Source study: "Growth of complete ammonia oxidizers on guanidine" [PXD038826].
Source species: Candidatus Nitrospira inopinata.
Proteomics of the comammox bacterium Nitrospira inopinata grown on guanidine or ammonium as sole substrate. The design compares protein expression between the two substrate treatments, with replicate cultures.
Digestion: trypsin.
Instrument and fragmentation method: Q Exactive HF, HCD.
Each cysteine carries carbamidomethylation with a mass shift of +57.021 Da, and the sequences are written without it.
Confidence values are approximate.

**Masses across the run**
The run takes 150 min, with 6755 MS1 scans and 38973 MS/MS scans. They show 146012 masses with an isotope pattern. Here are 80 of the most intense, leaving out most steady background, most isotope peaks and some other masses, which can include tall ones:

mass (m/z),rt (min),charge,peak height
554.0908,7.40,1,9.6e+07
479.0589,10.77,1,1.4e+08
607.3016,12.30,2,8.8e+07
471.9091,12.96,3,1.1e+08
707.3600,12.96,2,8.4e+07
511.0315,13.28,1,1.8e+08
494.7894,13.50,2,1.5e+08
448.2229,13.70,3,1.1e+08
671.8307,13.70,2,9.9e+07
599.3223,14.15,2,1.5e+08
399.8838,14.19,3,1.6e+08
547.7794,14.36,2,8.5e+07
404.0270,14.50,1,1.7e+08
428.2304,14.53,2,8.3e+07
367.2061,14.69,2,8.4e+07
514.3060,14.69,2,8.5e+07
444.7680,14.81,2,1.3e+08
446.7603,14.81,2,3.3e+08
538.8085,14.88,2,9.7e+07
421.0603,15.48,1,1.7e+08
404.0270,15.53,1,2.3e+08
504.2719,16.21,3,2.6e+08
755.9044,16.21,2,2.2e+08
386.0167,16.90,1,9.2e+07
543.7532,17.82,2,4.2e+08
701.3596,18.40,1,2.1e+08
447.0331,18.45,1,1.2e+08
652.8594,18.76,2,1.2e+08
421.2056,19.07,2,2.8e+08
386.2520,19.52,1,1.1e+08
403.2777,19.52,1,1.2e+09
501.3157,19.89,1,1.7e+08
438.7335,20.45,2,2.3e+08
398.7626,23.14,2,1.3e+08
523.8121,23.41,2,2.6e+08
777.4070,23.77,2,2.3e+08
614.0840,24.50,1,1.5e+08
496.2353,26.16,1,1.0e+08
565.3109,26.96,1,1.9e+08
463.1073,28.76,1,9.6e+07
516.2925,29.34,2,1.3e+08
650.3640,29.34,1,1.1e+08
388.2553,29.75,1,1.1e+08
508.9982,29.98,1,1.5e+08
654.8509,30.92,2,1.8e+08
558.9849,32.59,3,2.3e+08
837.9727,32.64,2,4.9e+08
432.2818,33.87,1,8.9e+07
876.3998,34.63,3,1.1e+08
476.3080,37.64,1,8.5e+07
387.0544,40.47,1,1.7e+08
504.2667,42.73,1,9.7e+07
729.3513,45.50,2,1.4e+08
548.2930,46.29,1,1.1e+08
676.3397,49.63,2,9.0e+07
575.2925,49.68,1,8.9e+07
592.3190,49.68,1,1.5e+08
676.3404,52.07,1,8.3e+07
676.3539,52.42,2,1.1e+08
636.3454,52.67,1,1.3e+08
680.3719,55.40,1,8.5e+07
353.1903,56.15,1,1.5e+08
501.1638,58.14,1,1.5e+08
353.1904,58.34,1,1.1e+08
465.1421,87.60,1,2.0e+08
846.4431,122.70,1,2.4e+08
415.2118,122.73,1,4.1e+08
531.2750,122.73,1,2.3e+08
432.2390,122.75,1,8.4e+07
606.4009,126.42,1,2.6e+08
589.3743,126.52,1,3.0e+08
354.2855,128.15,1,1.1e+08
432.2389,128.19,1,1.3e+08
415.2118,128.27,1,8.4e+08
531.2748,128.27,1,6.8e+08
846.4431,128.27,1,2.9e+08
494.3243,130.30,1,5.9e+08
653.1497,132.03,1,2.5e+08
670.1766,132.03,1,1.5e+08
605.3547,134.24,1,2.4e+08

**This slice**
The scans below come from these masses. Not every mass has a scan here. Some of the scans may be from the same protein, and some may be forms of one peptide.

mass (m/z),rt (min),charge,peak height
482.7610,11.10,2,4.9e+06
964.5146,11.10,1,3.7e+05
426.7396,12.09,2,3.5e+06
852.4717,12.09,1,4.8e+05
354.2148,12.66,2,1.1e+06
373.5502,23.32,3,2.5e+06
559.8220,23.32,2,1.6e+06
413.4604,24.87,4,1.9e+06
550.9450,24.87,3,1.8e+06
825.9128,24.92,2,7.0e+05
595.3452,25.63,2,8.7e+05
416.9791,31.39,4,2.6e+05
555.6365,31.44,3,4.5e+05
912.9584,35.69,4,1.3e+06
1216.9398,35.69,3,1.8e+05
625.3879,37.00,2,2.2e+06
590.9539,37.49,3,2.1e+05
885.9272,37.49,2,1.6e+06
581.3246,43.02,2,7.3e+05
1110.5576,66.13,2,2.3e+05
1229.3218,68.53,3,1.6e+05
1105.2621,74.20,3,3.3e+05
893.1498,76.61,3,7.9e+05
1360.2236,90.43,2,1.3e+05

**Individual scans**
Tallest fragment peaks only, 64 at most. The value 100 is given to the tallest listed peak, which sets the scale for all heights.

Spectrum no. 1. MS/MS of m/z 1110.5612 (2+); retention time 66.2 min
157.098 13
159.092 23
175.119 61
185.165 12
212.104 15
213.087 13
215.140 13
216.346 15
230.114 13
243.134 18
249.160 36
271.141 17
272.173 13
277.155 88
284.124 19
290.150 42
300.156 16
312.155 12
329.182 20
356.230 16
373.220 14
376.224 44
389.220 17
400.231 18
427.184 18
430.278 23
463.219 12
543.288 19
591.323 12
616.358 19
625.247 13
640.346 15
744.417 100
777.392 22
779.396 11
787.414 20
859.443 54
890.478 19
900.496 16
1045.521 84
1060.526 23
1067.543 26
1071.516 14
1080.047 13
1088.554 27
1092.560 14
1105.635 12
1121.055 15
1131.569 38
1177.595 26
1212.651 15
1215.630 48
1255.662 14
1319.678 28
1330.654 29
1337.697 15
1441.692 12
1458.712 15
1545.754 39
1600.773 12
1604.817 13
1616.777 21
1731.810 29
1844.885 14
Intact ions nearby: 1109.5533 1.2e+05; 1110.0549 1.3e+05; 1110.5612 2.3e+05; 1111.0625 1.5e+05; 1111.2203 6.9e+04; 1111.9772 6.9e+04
Best match: LYVIDASQDGIWN(deam)GAWGVVR, probability 99%
Peak labels:
| m/z | ion |
|---|---|
| 157.098 | int. GV |
| 159.092 | imm. W |
| 175.119 | y1 |
| 249.160 | a2 |
| 277.155 | b2 |
| 300.156 | int. IDA |
| 356.230 | y3-17 |
| 376.224 | b3 |
| 430.278 | y4 |
| 616.358 | y5 |
| 744.417 | y7 |
| 859.443 | y8 |
| 1045.521 | y9 |
| 1215.630 | y11 |
| 1330.654 | y12 |
| 1441.692 | y13-17 |
| 1458.712 | y13 |
| 1545.754 | y14 |
| 1616.777 | y15 |
| 1731.810 | y16 |
| 1844.885 | y17 |

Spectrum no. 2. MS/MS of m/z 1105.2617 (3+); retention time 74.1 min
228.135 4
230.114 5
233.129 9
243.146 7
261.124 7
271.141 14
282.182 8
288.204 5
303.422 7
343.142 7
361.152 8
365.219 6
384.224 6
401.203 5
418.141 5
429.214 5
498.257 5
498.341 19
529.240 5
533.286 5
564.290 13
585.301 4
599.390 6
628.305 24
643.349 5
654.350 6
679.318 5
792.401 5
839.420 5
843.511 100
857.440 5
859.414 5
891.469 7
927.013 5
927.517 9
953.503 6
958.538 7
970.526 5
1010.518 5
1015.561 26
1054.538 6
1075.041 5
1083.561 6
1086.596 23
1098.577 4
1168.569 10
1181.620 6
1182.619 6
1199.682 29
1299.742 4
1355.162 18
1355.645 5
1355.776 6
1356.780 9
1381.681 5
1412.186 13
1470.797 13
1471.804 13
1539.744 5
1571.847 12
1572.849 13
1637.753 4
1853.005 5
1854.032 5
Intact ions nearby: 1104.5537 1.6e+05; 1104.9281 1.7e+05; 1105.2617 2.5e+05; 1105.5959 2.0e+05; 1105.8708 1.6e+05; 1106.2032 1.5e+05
Best match: AISELNTQLGATPYPALTN(deam)GVLAGDPFTPILR isolated at M+2, probability 90%
Peak labels:
| m/z | ion |
|---|---|
| 228.135 | int. LN |
| 230.114 | int. TQ |
| 233.129 | int. PY-28 |
| 261.124 | int. PY |
| 282.182 | int. PAL |
| 288.204 | y2 |
| 365.219 | y6-17^2 |
| 401.203 | b4 |
| 429.214 | int. PYPA |
| 498.257 | int. PALTN(deam) |
| 498.341 | y4 |
| 599.390 | y5 |
| 643.349 | int. PYPALT |
| 839.420 | b8-18 |
| 843.511 | y7 |
| 857.440 | b8 |
| 927.013 | y18^2 |
| 927.517 | y18^2 M+1 |
| 953.503 | b9-17 |
| 958.538 | y8 |
| 970.526 | b9 |
| 1010.518 | b10-17 |
| 1015.561 | y9 |
| 1086.596 | y10 |
| 1098.577 | b11 |
| 1181.620 | b12-18 |
| 1182.619 | b12-18 M+1 |
| 1199.682 | y11 |
| 1355.776 | y13 |
| 1356.780 | y13 M+1 |
| 1470.797 | y14 |
| 1471.804 | y14 M+1 |
| 1571.847 | y15 |
| 1572.849 | y15 M+1 |

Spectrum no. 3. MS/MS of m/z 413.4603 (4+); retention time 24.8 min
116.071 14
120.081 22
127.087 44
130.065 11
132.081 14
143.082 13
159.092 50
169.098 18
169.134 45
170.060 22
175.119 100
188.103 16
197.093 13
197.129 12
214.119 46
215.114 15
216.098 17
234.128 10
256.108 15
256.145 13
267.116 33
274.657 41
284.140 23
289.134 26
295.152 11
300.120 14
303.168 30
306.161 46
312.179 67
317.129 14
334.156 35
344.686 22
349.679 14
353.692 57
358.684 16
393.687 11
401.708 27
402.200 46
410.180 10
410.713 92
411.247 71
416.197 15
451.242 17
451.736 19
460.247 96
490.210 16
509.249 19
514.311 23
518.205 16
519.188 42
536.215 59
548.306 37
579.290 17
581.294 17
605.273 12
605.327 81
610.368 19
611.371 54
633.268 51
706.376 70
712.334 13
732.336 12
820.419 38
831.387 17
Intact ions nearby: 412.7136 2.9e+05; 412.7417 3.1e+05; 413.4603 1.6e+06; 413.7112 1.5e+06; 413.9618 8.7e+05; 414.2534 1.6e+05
Best match: WFSDPVVNTGHVHR, probability 99%
Peak labels:
| m/z | ion |
|---|---|
| 120.081 | imm. F |
| 159.092 | imm. W |
| 169.134 | int. PV-28 |
| 175.119 | y1 |
| 188.103 | int. NT-28 |
| 197.129 | int. PV |
| 214.119 | int. VN |
| 216.098 | int. NT |
| 274.657 | y4^2 |
| 295.152 | y2-17 |
| 300.120 | int. SDP |
| 303.168 | y5^2 |
| 306.161 | a2 |
| 312.179 | y2 |
| 334.156 | b2 |
| 344.686 | y6-18^2 |
| 353.692 | y6^2 |
| 401.708 | y7-18^2 |
| 402.200 | y7-17^2 |
| 410.180 | int. NTGH |
| 410.713 | y7^2 |
| 411.247 | y3 |
| 451.242 | y8-18^2 |
| 451.736 | y8-17^2 |
| 460.247 | y8^2 |
| 518.205 | b4-18 |
| 536.215 | b4 |
| 548.306 | y4 |
| 605.273 | a5 |
| 605.327 | y5 |
| 633.268 | b5 |
| 706.376 | y6 |
| 732.336 | b6 |
| 820.419 | y7 |

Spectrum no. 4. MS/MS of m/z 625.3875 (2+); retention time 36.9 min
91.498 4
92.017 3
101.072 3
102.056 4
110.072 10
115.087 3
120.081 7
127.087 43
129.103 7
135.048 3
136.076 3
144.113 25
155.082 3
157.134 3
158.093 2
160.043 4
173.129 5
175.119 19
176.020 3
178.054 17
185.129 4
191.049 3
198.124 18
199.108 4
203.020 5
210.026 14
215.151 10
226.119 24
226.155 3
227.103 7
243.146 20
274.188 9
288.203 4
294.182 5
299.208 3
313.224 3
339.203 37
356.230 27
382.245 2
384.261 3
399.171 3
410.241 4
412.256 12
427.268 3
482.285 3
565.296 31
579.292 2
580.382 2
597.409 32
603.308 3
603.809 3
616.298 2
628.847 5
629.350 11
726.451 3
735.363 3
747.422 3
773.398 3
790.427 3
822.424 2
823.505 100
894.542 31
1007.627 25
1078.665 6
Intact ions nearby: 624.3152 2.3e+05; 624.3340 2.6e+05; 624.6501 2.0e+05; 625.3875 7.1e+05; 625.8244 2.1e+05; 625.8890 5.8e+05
Best match: K(carb)ALAPEPLVIR, probability 80%; else (carb)-KALAPEPLVIR, probability 10%
Peak labels (top candidate):
| m/z | ion |
|---|---|
| 102.056 | imm. E |
| 144.113 | a1 |
| 157.134 | int. AL-28 |
| 158.093 | y1-17 |
| 175.119 | y1 |
| 185.129 | int. AL |
| 199.108 | int. PE-28 |
| 215.151 | a2 |
| 226.119 | b2-17 |
| 227.103 | int. PE |
| 243.146 | b2 |
| 288.203 | y2 |
| 299.208 | y5^2 |
| 339.203 | b3-17 |
| 356.230 | b3 |
| 410.241 | b4-17 |
| 412.256 | y7^2 |
| 427.268 | b4 |
| 580.382 | y5-17 |
| 597.409 | y5 |
| 726.451 | y6 |
| 823.505 | y7 |
| 894.542 | y8 |
| 1007.627 | y9 |
| 1078.665 | y10 |

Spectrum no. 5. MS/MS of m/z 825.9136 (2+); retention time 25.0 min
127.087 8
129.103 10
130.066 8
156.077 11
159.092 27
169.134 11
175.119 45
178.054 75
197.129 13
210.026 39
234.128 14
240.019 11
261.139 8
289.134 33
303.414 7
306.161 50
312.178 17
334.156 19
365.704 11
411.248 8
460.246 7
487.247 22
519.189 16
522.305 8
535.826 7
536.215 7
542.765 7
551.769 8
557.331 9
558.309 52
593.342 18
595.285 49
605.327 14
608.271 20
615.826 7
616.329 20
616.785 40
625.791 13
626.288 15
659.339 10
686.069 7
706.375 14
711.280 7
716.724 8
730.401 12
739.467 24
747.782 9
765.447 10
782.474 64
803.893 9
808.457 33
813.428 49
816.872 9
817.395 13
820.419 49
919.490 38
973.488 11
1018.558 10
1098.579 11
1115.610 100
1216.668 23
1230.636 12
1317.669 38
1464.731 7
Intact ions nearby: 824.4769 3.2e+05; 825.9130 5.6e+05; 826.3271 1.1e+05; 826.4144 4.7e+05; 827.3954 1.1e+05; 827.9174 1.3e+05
Same neutral mass as scan 3, in a different charge state and at about the same time. The peaks in common include that scan's b4, y1, y2, y3, y5, y6, y7 and y8^2.
Best match: WFSDPVVNTGHVHR, probability 99%
Peak labels:
| m/z | ion |
|---|---|
| 159.092 | imm. W |
| 169.134 | int. PV-28 |
| 175.119 | y1 |
| 197.129 | int. PV |
| 306.161 | a2 |
| 312.178 | y2 |
| 334.156 | b2 |
| 411.248 | y3 |
| 460.246 | y8^2 |
| 536.215 | b4 |
| 558.309 | y10^2 |
| 605.327 | y5 |
| 615.826 | y11^2 |
| 659.339 | y12^2 |
| 706.375 | y6 |
| 817.395 | parent-17^2 |
| 820.419 | y7 |
| 919.490 | y8 |
| 1018.558 | y9 |
| 1098.579 | y10-17 |
| 1115.610 | y10 |
| 1230.636 | y11 |
| 1317.669 | y12 |
| 1464.731 | y13 |

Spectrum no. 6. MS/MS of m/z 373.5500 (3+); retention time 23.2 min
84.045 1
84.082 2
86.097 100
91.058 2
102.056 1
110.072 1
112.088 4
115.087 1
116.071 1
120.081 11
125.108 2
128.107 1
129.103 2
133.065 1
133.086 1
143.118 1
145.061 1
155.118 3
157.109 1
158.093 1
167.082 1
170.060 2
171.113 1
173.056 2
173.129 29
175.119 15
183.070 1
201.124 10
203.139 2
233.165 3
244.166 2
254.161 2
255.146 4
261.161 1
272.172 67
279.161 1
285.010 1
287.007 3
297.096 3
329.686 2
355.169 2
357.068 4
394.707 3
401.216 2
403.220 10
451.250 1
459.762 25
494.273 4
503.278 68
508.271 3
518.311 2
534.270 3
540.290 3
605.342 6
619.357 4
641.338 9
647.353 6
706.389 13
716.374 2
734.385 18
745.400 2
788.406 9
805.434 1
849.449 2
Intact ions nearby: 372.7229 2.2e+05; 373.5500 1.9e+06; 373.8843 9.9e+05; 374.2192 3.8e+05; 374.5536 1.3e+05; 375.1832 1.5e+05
Best match: LSLFTREPR, probability 99%
Peak labels:
| m/z | ion |
|---|---|
| 84.045 | imm. E-18 |
| 86.097 | imm. L/I |
| 102.056 | imm. E |
| 112.088 | imm. R-17 |
| 120.081 | imm. F |
| 157.109 | y1-18 |
| 158.093 | y1-17 |
| 173.129 | a2 |
| 175.119 | y1 |
| 201.124 | b2 |
| 233.165 | int. LF-28 |
| 254.161 | y2-18 |
| 255.146 | y2-17 |
| 261.161 | int. LF |
| 272.172 | y2 |
| 279.161 | y4^2 |
| 329.686 | y5^2 |
| 394.707 | y6-17^2 |
| 401.216 | y3 |
| 403.220 | y6^2 |
| 451.250 | y7-17^2 |
| 459.762 | y7^2 |
| 494.273 | y8-18^2 |
| 503.278 | y8^2 |
| 518.311 | int. LFTR |
| 534.270 | int. FTRE |
| 540.290 | y4-17 |
| 641.338 | y5-17 |
| 788.406 | y6-17 |
| 805.434 | y6 |

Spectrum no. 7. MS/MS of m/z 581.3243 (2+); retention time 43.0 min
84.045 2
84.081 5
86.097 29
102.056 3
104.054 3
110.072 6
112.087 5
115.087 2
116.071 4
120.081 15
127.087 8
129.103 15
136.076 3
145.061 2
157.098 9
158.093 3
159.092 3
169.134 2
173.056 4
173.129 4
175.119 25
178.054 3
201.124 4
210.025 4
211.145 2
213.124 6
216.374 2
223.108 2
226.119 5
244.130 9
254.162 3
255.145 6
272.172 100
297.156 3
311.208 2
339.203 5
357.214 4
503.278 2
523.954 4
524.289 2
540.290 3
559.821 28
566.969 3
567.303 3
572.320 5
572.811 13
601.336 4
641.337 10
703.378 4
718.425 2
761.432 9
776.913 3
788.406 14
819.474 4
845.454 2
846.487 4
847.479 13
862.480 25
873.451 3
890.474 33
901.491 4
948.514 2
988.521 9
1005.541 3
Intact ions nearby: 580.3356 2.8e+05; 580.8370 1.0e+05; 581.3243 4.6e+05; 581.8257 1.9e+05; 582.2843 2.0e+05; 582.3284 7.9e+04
Compared with scan 6, the neutral mass is about 43.01 Da heavier. Recurring here: scan 6's y1, y2 and y8^2. Shifted by that mass: scan 6's b2 to 244.130.
Best match: (carb)-LSLFTREPR, probability 90%
Peak labels:
| m/z | ion |
|---|---|
| 84.045 | imm. E-18 |
| 86.097 | imm. L/I |
| 102.056 | imm. E |
| 112.087 | imm. R-17 |
| 120.081 | imm. F |
| 129.103 | a1 |
| 157.098 | b1 |
| 158.093 | y1-17 |
| 173.129 | int. SL-28 |
| 175.119 | y1 |
| 201.124 | int. SL |
| 226.119 | b2-18 |
| 244.130 | b2 |
| 254.162 | y2-18 |
| 255.145 | y2-17 |
| 272.172 | y2 |
| 339.203 | b3-18 |
| 357.214 | b3 |
| 503.278 | y8^2 |
| 540.290 | y4-17 |
| 572.320 | parent-18^2 |
| 572.811 | parent-17^2 |
| 641.337 | y5-17 |
| 761.432 | b6 |
| 788.406 | y6-17 |
| 862.480 | a7 |
| 873.451 | b7-17 |
| 890.474 | b7 |
| 901.491 | y7-17 |
| 988.521 | y8-17 |
| 1005.541 | y8 |

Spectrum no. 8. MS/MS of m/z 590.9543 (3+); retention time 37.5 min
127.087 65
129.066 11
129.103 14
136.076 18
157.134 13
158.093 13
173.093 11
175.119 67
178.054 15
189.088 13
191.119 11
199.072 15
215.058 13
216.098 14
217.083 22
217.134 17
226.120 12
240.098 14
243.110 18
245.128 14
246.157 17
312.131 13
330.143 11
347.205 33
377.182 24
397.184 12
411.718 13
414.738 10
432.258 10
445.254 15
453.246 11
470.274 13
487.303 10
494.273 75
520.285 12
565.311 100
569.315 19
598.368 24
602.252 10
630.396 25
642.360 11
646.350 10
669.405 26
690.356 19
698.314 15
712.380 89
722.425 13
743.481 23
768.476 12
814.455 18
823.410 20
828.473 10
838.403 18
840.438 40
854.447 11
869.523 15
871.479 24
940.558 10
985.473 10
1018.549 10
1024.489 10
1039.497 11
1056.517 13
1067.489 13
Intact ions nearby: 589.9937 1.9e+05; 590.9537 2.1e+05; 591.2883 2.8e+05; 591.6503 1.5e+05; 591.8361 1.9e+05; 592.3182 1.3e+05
Best match: NSQNTGLSEQFAFTAR, probability 99%
Peak labels:
| m/z | ion |
|---|---|
| 158.093 | y1-17 |
| 173.093 | int. TA |
| 175.119 | y1 |
| 189.088 | int. SE-28 |
| 199.072 | int. SE-18 |
| 216.098 | int. SQ |
| 217.083 | int. SE |
| 243.110 | int. QN |
| 246.157 | y2 |
| 312.131 | b3-18 |
| 330.143 | b3 |
| 347.205 | y3 |
| 411.718 | y7-18^2 |
| 494.273 | y4 |
| 565.311 | y5 |
| 602.252 | b6 |
| 698.314 | b7-17 |
| 712.380 | y6 |
| 823.410 | y7-17 |
| 840.438 | y7 |
| 1056.517 | y9 |

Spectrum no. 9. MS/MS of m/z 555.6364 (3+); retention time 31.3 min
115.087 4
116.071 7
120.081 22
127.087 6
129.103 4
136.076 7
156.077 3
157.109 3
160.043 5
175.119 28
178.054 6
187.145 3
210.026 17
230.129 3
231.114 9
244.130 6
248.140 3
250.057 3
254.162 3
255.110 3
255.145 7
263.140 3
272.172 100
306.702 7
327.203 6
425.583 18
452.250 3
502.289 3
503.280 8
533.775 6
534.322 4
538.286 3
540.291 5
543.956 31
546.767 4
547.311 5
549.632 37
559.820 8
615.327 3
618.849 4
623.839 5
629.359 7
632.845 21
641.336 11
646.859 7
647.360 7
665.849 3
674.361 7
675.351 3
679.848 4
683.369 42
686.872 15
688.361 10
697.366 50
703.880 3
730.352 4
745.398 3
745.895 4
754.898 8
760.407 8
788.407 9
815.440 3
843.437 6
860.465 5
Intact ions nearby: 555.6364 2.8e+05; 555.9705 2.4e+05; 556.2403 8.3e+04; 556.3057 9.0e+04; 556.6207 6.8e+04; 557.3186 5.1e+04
Against scan 6, the neutral mass is about 546.26 Da heavier. Recurring here: that scan's y1, y2 and y8^2.
Best match: QFDRLSLFTREPR, probability 95%
Peak labels:
| m/z | ion |
|---|---|
| 120.081 | imm. F |
| 157.109 | y1-18 |
| 175.119 | y1 |
| 248.140 | a2 |
| 254.162 | y2-18 |
| 255.145 | y2-17 |
| 272.172 | y2 |
| 425.583 | y10^3 |
| 503.280 | y8^2 |
| 540.291 | y4-17 |
| 549.632 | parent-18^3 |
| 559.820 | y9^2 |
| 623.839 | b10-18^2 |
| 629.359 | y10-17^2 |
| 632.845 | b10^2 |
| 641.336 | y5-17 |
| 686.872 | y11-17^2 |
| 688.361 | b11-18^2 |
| 697.366 | b11^2 |
| 730.352 | b6-17 |
| 745.895 | b12^2 |
| 760.407 | y12-17^2 |
| 788.407 | y6-17 |
| 843.437 | b7-17 |
| 860.465 | b7 |

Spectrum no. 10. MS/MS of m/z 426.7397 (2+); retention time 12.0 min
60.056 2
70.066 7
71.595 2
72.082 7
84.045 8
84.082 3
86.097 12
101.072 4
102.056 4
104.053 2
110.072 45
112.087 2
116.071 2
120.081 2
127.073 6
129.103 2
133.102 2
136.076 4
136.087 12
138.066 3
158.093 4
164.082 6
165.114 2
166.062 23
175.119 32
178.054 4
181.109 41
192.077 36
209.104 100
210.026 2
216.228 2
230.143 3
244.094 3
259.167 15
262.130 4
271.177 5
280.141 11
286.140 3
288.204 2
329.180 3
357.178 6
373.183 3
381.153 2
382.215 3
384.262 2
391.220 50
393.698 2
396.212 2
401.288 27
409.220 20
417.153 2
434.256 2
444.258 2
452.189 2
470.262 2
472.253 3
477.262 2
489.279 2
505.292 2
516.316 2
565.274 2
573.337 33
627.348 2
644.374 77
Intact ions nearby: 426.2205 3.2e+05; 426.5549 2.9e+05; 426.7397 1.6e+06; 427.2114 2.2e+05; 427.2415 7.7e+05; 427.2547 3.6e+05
Best match: AHAGDLIR, probability 99%
Peak labels:
| m/z | ion |
|---|---|
| 86.097 | imm. L/I |
| 110.072 | imm. H |
| 112.087 | imm. R-17 |
| 158.093 | y1-17 |
| 175.119 | y1 |
| 181.109 | a2 |
| 209.104 | b2 |
| 244.094 | int. AGD |
| 262.130 | b3-18 |
| 271.177 | y2-17 |
| 280.141 | b3 |
| 286.140 | int. GDL |
| 288.204 | y2 |
| 357.178 | int. AGDL |
| 381.153 | int. HAGD |
| 382.215 | y7-18^2 |
| 384.262 | y3-17 |
| 391.220 | y7^2 |
| 401.288 | y3 |
| 452.189 | b5 |
| 516.316 | y4 |
| 565.274 | b6 |
| 573.337 | y5 |
| 627.348 | y6-17 |
| 644.374 | y6 |

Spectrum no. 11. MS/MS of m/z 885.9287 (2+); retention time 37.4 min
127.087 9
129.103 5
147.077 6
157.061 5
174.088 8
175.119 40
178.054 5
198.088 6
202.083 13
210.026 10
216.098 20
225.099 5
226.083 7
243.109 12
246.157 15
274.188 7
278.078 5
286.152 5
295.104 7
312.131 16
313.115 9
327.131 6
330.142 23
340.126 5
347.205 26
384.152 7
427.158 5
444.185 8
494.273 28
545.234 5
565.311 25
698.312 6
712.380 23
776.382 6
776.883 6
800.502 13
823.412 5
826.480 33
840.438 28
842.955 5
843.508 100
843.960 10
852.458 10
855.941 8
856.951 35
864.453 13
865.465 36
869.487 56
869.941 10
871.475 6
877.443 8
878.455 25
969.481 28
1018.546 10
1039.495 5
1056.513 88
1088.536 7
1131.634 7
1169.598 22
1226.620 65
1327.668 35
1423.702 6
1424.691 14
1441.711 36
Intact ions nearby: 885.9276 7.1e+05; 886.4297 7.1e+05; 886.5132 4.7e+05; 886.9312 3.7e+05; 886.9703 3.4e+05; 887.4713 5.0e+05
Same neutral mass as scan 8, in a different charge state and at about the same time. The peaks in common include that scan's y1, y2, y3, y4, y5, y6, y7 and y9.
Best match: NSQNTGLSEQFAFTAR, probability 99%
Peak labels:
| m/z | ion |
|---|---|
| 174.088 | a2 |
| 175.119 | y1 |
| 198.088 | int. SQ-18 |
| 202.083 | b2 |
| 216.098 | int. SQ |
| 243.109 | int. QN |
| 246.157 | y2 |
| 312.131 | b3-18 |
| 313.115 | b3-17 |
| 330.142 | b3 |
| 347.205 | y3 |
| 427.158 | b4-17 |
| 444.185 | b4 |
| 494.273 | y4 |
| 545.234 | b5 |
| 565.311 | y5 |
| 698.312 | b7-17 |
| 712.380 | y6 |
| 776.382 | y14-18^2 |
| 776.883 | y14-18^2 M+1 |
| 823.412 | y7-17 |
| 840.438 | y7 |
| 969.481 | y8 |
| 1039.495 | y9-17 |
| 1056.513 | y9 |
| 1169.598 | y10 |
| 1226.620 | y11 |
| 1327.668 | y12 |
| 1423.702 | y13-18 |
| 1424.691 | y13-17 |
| 1441.711 | y13 |

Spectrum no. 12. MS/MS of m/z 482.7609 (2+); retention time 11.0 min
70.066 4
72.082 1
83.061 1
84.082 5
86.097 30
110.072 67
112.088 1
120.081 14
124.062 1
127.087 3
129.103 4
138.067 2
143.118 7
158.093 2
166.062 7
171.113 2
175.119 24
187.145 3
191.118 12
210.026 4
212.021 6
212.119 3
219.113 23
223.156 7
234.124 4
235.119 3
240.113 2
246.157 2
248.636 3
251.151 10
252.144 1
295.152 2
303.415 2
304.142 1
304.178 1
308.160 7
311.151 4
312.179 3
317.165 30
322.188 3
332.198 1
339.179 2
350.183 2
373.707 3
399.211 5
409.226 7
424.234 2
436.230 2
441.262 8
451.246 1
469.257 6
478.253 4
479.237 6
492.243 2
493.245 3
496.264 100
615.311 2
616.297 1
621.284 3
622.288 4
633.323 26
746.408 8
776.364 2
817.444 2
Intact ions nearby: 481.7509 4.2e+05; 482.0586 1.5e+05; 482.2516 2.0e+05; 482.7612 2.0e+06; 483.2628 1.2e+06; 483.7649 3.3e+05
Best match: FAIHPSHR, probability 99%
Peak labels:
| m/z | ion |
|---|---|
| 70.066 | imm. P |
| 86.097 | imm. L/I |
| 110.072 | imm. H |
| 112.088 | imm. R-17 |
| 120.081 | imm. F |
| 158.093 | y1-17 |
| 175.119 | y1 |
| 191.118 | a2 |
| 219.113 | b2 |
| 223.156 | int. IH-28 |
| 235.119 | int. HP |
| 248.636 | y4^2 |
| 251.151 | int. IH |
| 295.152 | y2-17 |
| 308.160 | y5-18^2 |
| 312.179 | y2 |
| 317.165 | y5^2 |
| 322.188 | int. AIH |
| 332.198 | b3 |
| 373.707 | y6^2 |
| 399.211 | y3 |
| 409.226 | y7^2 |
| 441.262 | a4 |
| 451.246 | b4-18 |
| 469.257 | b4 |
| 478.253 | y4-18 |
| 479.237 | y4-17 |
| 496.264 | y4 |
| 615.311 | y5-18 |
| 616.297 | y5-17 |
| 633.323 | y5 |
| 746.408 | y6 |
| 817.444 | y7 |

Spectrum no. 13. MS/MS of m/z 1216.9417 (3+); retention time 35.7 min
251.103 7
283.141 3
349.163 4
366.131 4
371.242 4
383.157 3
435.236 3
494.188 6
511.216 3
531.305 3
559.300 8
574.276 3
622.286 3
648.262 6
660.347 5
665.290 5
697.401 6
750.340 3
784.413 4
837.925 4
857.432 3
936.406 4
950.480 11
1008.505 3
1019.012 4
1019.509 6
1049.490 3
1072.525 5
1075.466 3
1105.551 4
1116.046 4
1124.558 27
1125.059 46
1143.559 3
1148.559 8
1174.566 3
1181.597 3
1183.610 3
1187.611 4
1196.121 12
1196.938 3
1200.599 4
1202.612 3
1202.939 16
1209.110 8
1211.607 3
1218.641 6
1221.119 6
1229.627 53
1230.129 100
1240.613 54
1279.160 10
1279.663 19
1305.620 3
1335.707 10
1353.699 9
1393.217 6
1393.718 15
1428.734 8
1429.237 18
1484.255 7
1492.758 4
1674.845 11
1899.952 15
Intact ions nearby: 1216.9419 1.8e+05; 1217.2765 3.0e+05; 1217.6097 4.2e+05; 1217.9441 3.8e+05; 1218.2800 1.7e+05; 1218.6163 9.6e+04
Best match: SYDQK(carb)QADLVPLPNHPQPSHLPAGSACPASAPVR, probability 90%
Peak labels:
| m/z | ion |
|---|---|
| 251.103 | b2 |
| 349.163 | int. PNH |
| 366.131 | b3 |
| 371.242 | y3 |
| 435.236 | int. PSHL |
| 494.188 | b4 |
| 559.300 | int. PLPNH |
| 574.276 | int. PNHPQ |
| 648.262 | b5-17 |
| 660.347 | int. PQPSHL |
| 665.290 | b5 |
| 697.401 | y7 |
| 837.925 | y17^2 |
| 857.432 | y8 |
| 950.480 | y19^2 |
| 1019.012 | y20^2 |
| 1019.509 | y20^2 M+1 |
| 1072.525 | y11 |
| 1075.466 | b9-17 |
| 1116.046 | y22-17^2 |
| 1124.558 | y22^2 |
| 1125.059 | y22^2 M+1 |
| 1143.559 | y12 |
| 1148.559 | b20^2 |
| 1221.119 | y24-17^2 |
| 1229.627 | y24^2 |
| 1230.129 | y24^2 M+1 |
| 1240.613 | y13 |
| 1279.160 | y25^2 |
| 1279.663 | y25^2 M+1 |
| 1335.707 | y26^2 |
| 1353.699 | y14 |
| 1393.217 | y27^2 |
| 1393.718 | y27^2 M+1 |
| 1428.734 | y28^2 |
| 1429.237 | y28^2 M+1 |
| 1484.255 | y29-17^2 |
| 1492.758 | y29^2 |
| 1674.845 | y17 |
| 1899.952 | y19 |

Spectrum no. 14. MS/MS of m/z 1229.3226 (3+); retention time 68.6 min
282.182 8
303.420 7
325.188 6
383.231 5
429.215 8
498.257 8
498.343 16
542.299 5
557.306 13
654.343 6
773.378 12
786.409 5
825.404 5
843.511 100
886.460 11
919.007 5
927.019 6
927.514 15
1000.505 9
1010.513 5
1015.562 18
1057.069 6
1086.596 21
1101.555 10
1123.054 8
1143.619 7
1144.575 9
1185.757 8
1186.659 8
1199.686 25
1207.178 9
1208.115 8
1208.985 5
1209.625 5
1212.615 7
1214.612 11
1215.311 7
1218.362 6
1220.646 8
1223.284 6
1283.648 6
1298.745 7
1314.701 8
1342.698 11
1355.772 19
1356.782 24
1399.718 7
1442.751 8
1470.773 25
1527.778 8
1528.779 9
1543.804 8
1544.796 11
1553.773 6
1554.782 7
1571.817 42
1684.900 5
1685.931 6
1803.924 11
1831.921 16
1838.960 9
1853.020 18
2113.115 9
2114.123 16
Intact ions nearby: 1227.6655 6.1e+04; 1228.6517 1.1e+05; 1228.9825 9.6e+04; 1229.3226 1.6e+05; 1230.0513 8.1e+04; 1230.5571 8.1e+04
Best match: TDRAISELNTQLGATPYPALTN(deam)GVLAGDPFTPILR isolated at M+2, probability 90%
Peak labels:
| m/z | ion |
|---|---|
| 282.182 | int. PAL |
| 383.231 | int. PALT |
| 429.215 | int. PYPA |
| 498.257 | int. PALTN(deam) |
| 498.343 | y4 |
| 542.299 | int. PYPAL |
| 557.306 | b5 |
| 773.378 | b7 |
| 786.409 | b15^2 |
| 843.511 | y7 |
| 886.460 | b8 |
| 927.019 | y18^2 |
| 927.514 | y18^2 M+1 |
| 1000.505 | b9 |
| 1015.562 | y9 |
| 1057.069 | b20^2 |
| 1086.596 | y10 |
| 1101.555 | b10 |
| 1199.686 | y11 |
| 1298.745 | y12 |
| 1314.701 | a12 |
| 1342.698 | b12 |
| 1355.772 | y13 |
| 1356.782 | y13 M+1 |
| 1399.718 | b13 |
| 1470.773 | b14 |
| 1543.804 | a15 |
| 1544.796 | a15 M+1 |
| 1553.773 | b15-18 |
| 1554.782 | b15-17 |
| 1571.817 | b15 |
| 1803.924 | a17 |
| 1831.921 | b17 |
| 1853.020 | y18 |
| 2113.115 | b20 |
| 2114.123 | b20 M+1 |

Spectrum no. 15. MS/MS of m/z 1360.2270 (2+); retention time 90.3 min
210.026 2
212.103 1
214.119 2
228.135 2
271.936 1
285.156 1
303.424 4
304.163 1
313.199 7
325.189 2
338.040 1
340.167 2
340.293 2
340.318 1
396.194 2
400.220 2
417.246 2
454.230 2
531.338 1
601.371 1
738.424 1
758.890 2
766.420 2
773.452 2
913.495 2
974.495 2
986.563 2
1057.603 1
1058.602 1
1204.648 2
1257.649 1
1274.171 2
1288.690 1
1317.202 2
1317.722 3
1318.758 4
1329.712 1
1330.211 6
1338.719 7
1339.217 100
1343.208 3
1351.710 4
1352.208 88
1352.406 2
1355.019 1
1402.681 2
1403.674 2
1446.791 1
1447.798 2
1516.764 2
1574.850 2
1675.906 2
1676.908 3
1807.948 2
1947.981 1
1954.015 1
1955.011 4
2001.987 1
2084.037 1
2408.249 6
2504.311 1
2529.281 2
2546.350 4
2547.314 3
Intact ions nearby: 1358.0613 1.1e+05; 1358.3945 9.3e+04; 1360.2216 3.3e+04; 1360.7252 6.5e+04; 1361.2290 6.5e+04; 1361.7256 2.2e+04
Best match: (carb)-LRPLNEFMTQELFANVATAILER, probability 40%
Peak labels:
| m/z | ion |
|---|---|
| 304.163 | y2 |
| 313.199 | b2 |
| 400.220 | y3-17 |
| 417.246 | y3 |
| 601.371 | y5 |
| 738.424 | a6 |
| 766.420 | b6 |
| 773.452 | y7 |
| 913.495 | b7 |
| 986.563 | y9 |
| 1057.603 | y10 |
| 1058.602 | y10 M+1 |
| 1351.710 | parent-17^2 |
| 1402.681 | b11 |
| 1403.674 | b11 M+1 |
| 1446.791 | y13 |
| 1447.798 | y13 M+1 |
| 1574.850 | y14 |
| 1675.906 | y15 |
| 1676.908 | y15 M+1 |
| 1954.015 | y17 |

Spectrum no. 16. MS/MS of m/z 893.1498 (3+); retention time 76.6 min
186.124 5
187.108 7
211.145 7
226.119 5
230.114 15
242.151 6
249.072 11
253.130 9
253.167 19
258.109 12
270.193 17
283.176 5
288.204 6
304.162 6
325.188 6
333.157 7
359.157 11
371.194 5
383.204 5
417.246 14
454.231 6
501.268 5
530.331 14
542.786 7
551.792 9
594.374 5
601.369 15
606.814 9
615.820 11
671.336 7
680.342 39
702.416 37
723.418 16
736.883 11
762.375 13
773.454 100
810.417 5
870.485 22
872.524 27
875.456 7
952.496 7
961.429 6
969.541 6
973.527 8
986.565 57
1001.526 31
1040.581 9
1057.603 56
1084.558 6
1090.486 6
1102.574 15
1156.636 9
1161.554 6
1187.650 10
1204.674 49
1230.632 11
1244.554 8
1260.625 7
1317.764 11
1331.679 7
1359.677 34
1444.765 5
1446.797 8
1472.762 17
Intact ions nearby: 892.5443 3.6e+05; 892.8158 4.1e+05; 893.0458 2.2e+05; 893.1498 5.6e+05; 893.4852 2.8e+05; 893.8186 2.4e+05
Best match: LRPLNEFMTQELFANVATAILER isolated at M+1, probability 99%
Peak labels:
| m/z | ion |
|---|---|
| 211.145 | int. PL |
| 230.114 | int. TQ |
| 253.167 | b2-17 |
| 258.109 | int. QE |
| 270.193 | b2 |
| 304.162 | y2 |
| 325.188 | int. PLN |
| 333.157 | int. FAN |
| 359.157 | int. TQE |
| 371.194 | int. QEL |
| 417.246 | y3 |
| 454.231 | int. PLNE |
| 501.268 | b8^2 |
| 530.331 | y4 |
| 542.786 | b9-18^2 |
| 551.792 | b9^2 |
| 594.374 | b5 |
| 601.369 | y5 |
| 606.814 | b10-18^2 |
| 615.820 | b10^2 |
| 671.336 | b11-18^2 |
| 680.342 | b11^2 |
| 702.416 | y6 |
| 723.418 | b6 |
| 736.883 | b12^2 |
| 773.454 | y7 |
| 810.417 | b13^2 |
| 870.485 | b7 |
| 872.524 | y8 |
| 952.496 | b16^2 |
| 969.541 | y9-17 |
| 973.527 | a8 |
| 986.565 | y9 |
| 1001.526 | b8 |
| 1040.581 | y10-17 |
| 1057.603 | y10 |
| 1084.558 | b9-18 |
| 1102.574 | b9 |
| 1187.650 | y11-17 |
| 1204.674 | y11 |
| 1230.632 | b10 |
| 1317.764 | y12 |
| 1331.679 | a11 |
| 1359.677 | b11 |
| 1444.765 | a12 |
| 1446.797 | y13 |
| 1472.762 | b12 |

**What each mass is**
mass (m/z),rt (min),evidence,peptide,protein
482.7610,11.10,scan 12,FAIHPSHR,Multicopper oxidase (A0A0S4KPR2)
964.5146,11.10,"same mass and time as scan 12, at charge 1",FAIHPSHR,Multicopper oxidase (A0A0S4KPR2)
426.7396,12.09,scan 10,AHAGDLIR,Multicopper oxidase (A0A0S4KPR2)
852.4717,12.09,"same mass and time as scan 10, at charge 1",AHAGDLIR,Multicopper oxidase (A0A0S4KPR2)
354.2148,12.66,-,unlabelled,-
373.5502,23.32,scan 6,LSLFTREPR,Multicopper oxidase (A0A0S4KPR2)
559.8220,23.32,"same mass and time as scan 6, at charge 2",LSLFTREPR,Multicopper oxidase (A0A0S4KPR2)
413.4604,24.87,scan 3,WFSDPVVNTGHVHR,Multicopper oxidase (A0A0S4KPR2)
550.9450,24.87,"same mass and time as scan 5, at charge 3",WFSDPVVNTGHVHR,Multicopper oxidase (A0A0S4KPR2)
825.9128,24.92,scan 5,WFSDPVVNTGHVHR,Multicopper oxidase (A0A0S4KPR2)
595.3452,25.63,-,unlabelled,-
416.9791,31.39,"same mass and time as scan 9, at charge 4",QFDRLSLFTREPR,Multicopper oxidase (A0A0S4KPR2)
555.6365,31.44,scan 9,QFDRLSLFTREPR,Multicopper oxidase (A0A0S4KPR2)
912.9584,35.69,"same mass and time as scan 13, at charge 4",SYDQK(carb)QADLVPLPNHPQPSHLPAGSACPASAPVR,Multicopper oxidase (A0A0S4KPR2)
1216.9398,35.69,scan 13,SYDQK(carb)QADLVPLPNHPQPSHLPAGSACPASAPVR,Multicopper oxidase (A0A0S4KPR2)
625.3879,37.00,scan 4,K(carb)ALAPEPLVIR (site uncertain),Multicopper oxidase (A0A0S4KPR2)
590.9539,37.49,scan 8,NSQNTGLSEQFAFTAR,Multicopper oxidase (A0A0S4KPR2)
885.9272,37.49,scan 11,NSQNTGLSEQFAFTAR,Multicopper oxidase (A0A0S4KPR2)
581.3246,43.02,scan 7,(carb)-LSLFTREPR,Multicopper oxidase (A0A0S4KPR2)
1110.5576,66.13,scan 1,LYVIDASQDGIWN(deam)GAWGVVR,Multicopper oxidase (A0A0S4KPR2)
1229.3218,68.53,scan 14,TDRAISELNTQLGATPYPALTN(deam)GVLAGDPFTPILR isolated at M+2,Multicopper oxidase (A0A0S4KPR2)
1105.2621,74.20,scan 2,AISELNTQLGATPYPALTN(deam)GVLAGDPFTPILR isolated at M+2,Multicopper oxidase (A0A0S4KPR2)
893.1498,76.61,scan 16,LRPLNEFMTQELFANVATAILER isolated at M+1,Multicopper oxidase (A0A0S4KPR2)
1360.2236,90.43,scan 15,(carb)-LRPLNEFMTQELFANVATAILER (only a guess),"Multicopper oxidase (A0A0S4KPR2), if the peptide is right"

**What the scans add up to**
- Scans 1, 2, 3, 4, 5, 6, 7, 8, 9, 10, 11, 12, 13, 14 and 16: 12 peptides of Multicopper oxidase (NITINOP_1014, A0A0S4KPR2, Candidatus Nitrospira). These scans cover residues 929-939, 1098-1111, 1235-1242, 1339-1381, 1419-1434, 1446-1499 and 1716-1751 of its 2288 residues. Scan 15 may belong here too.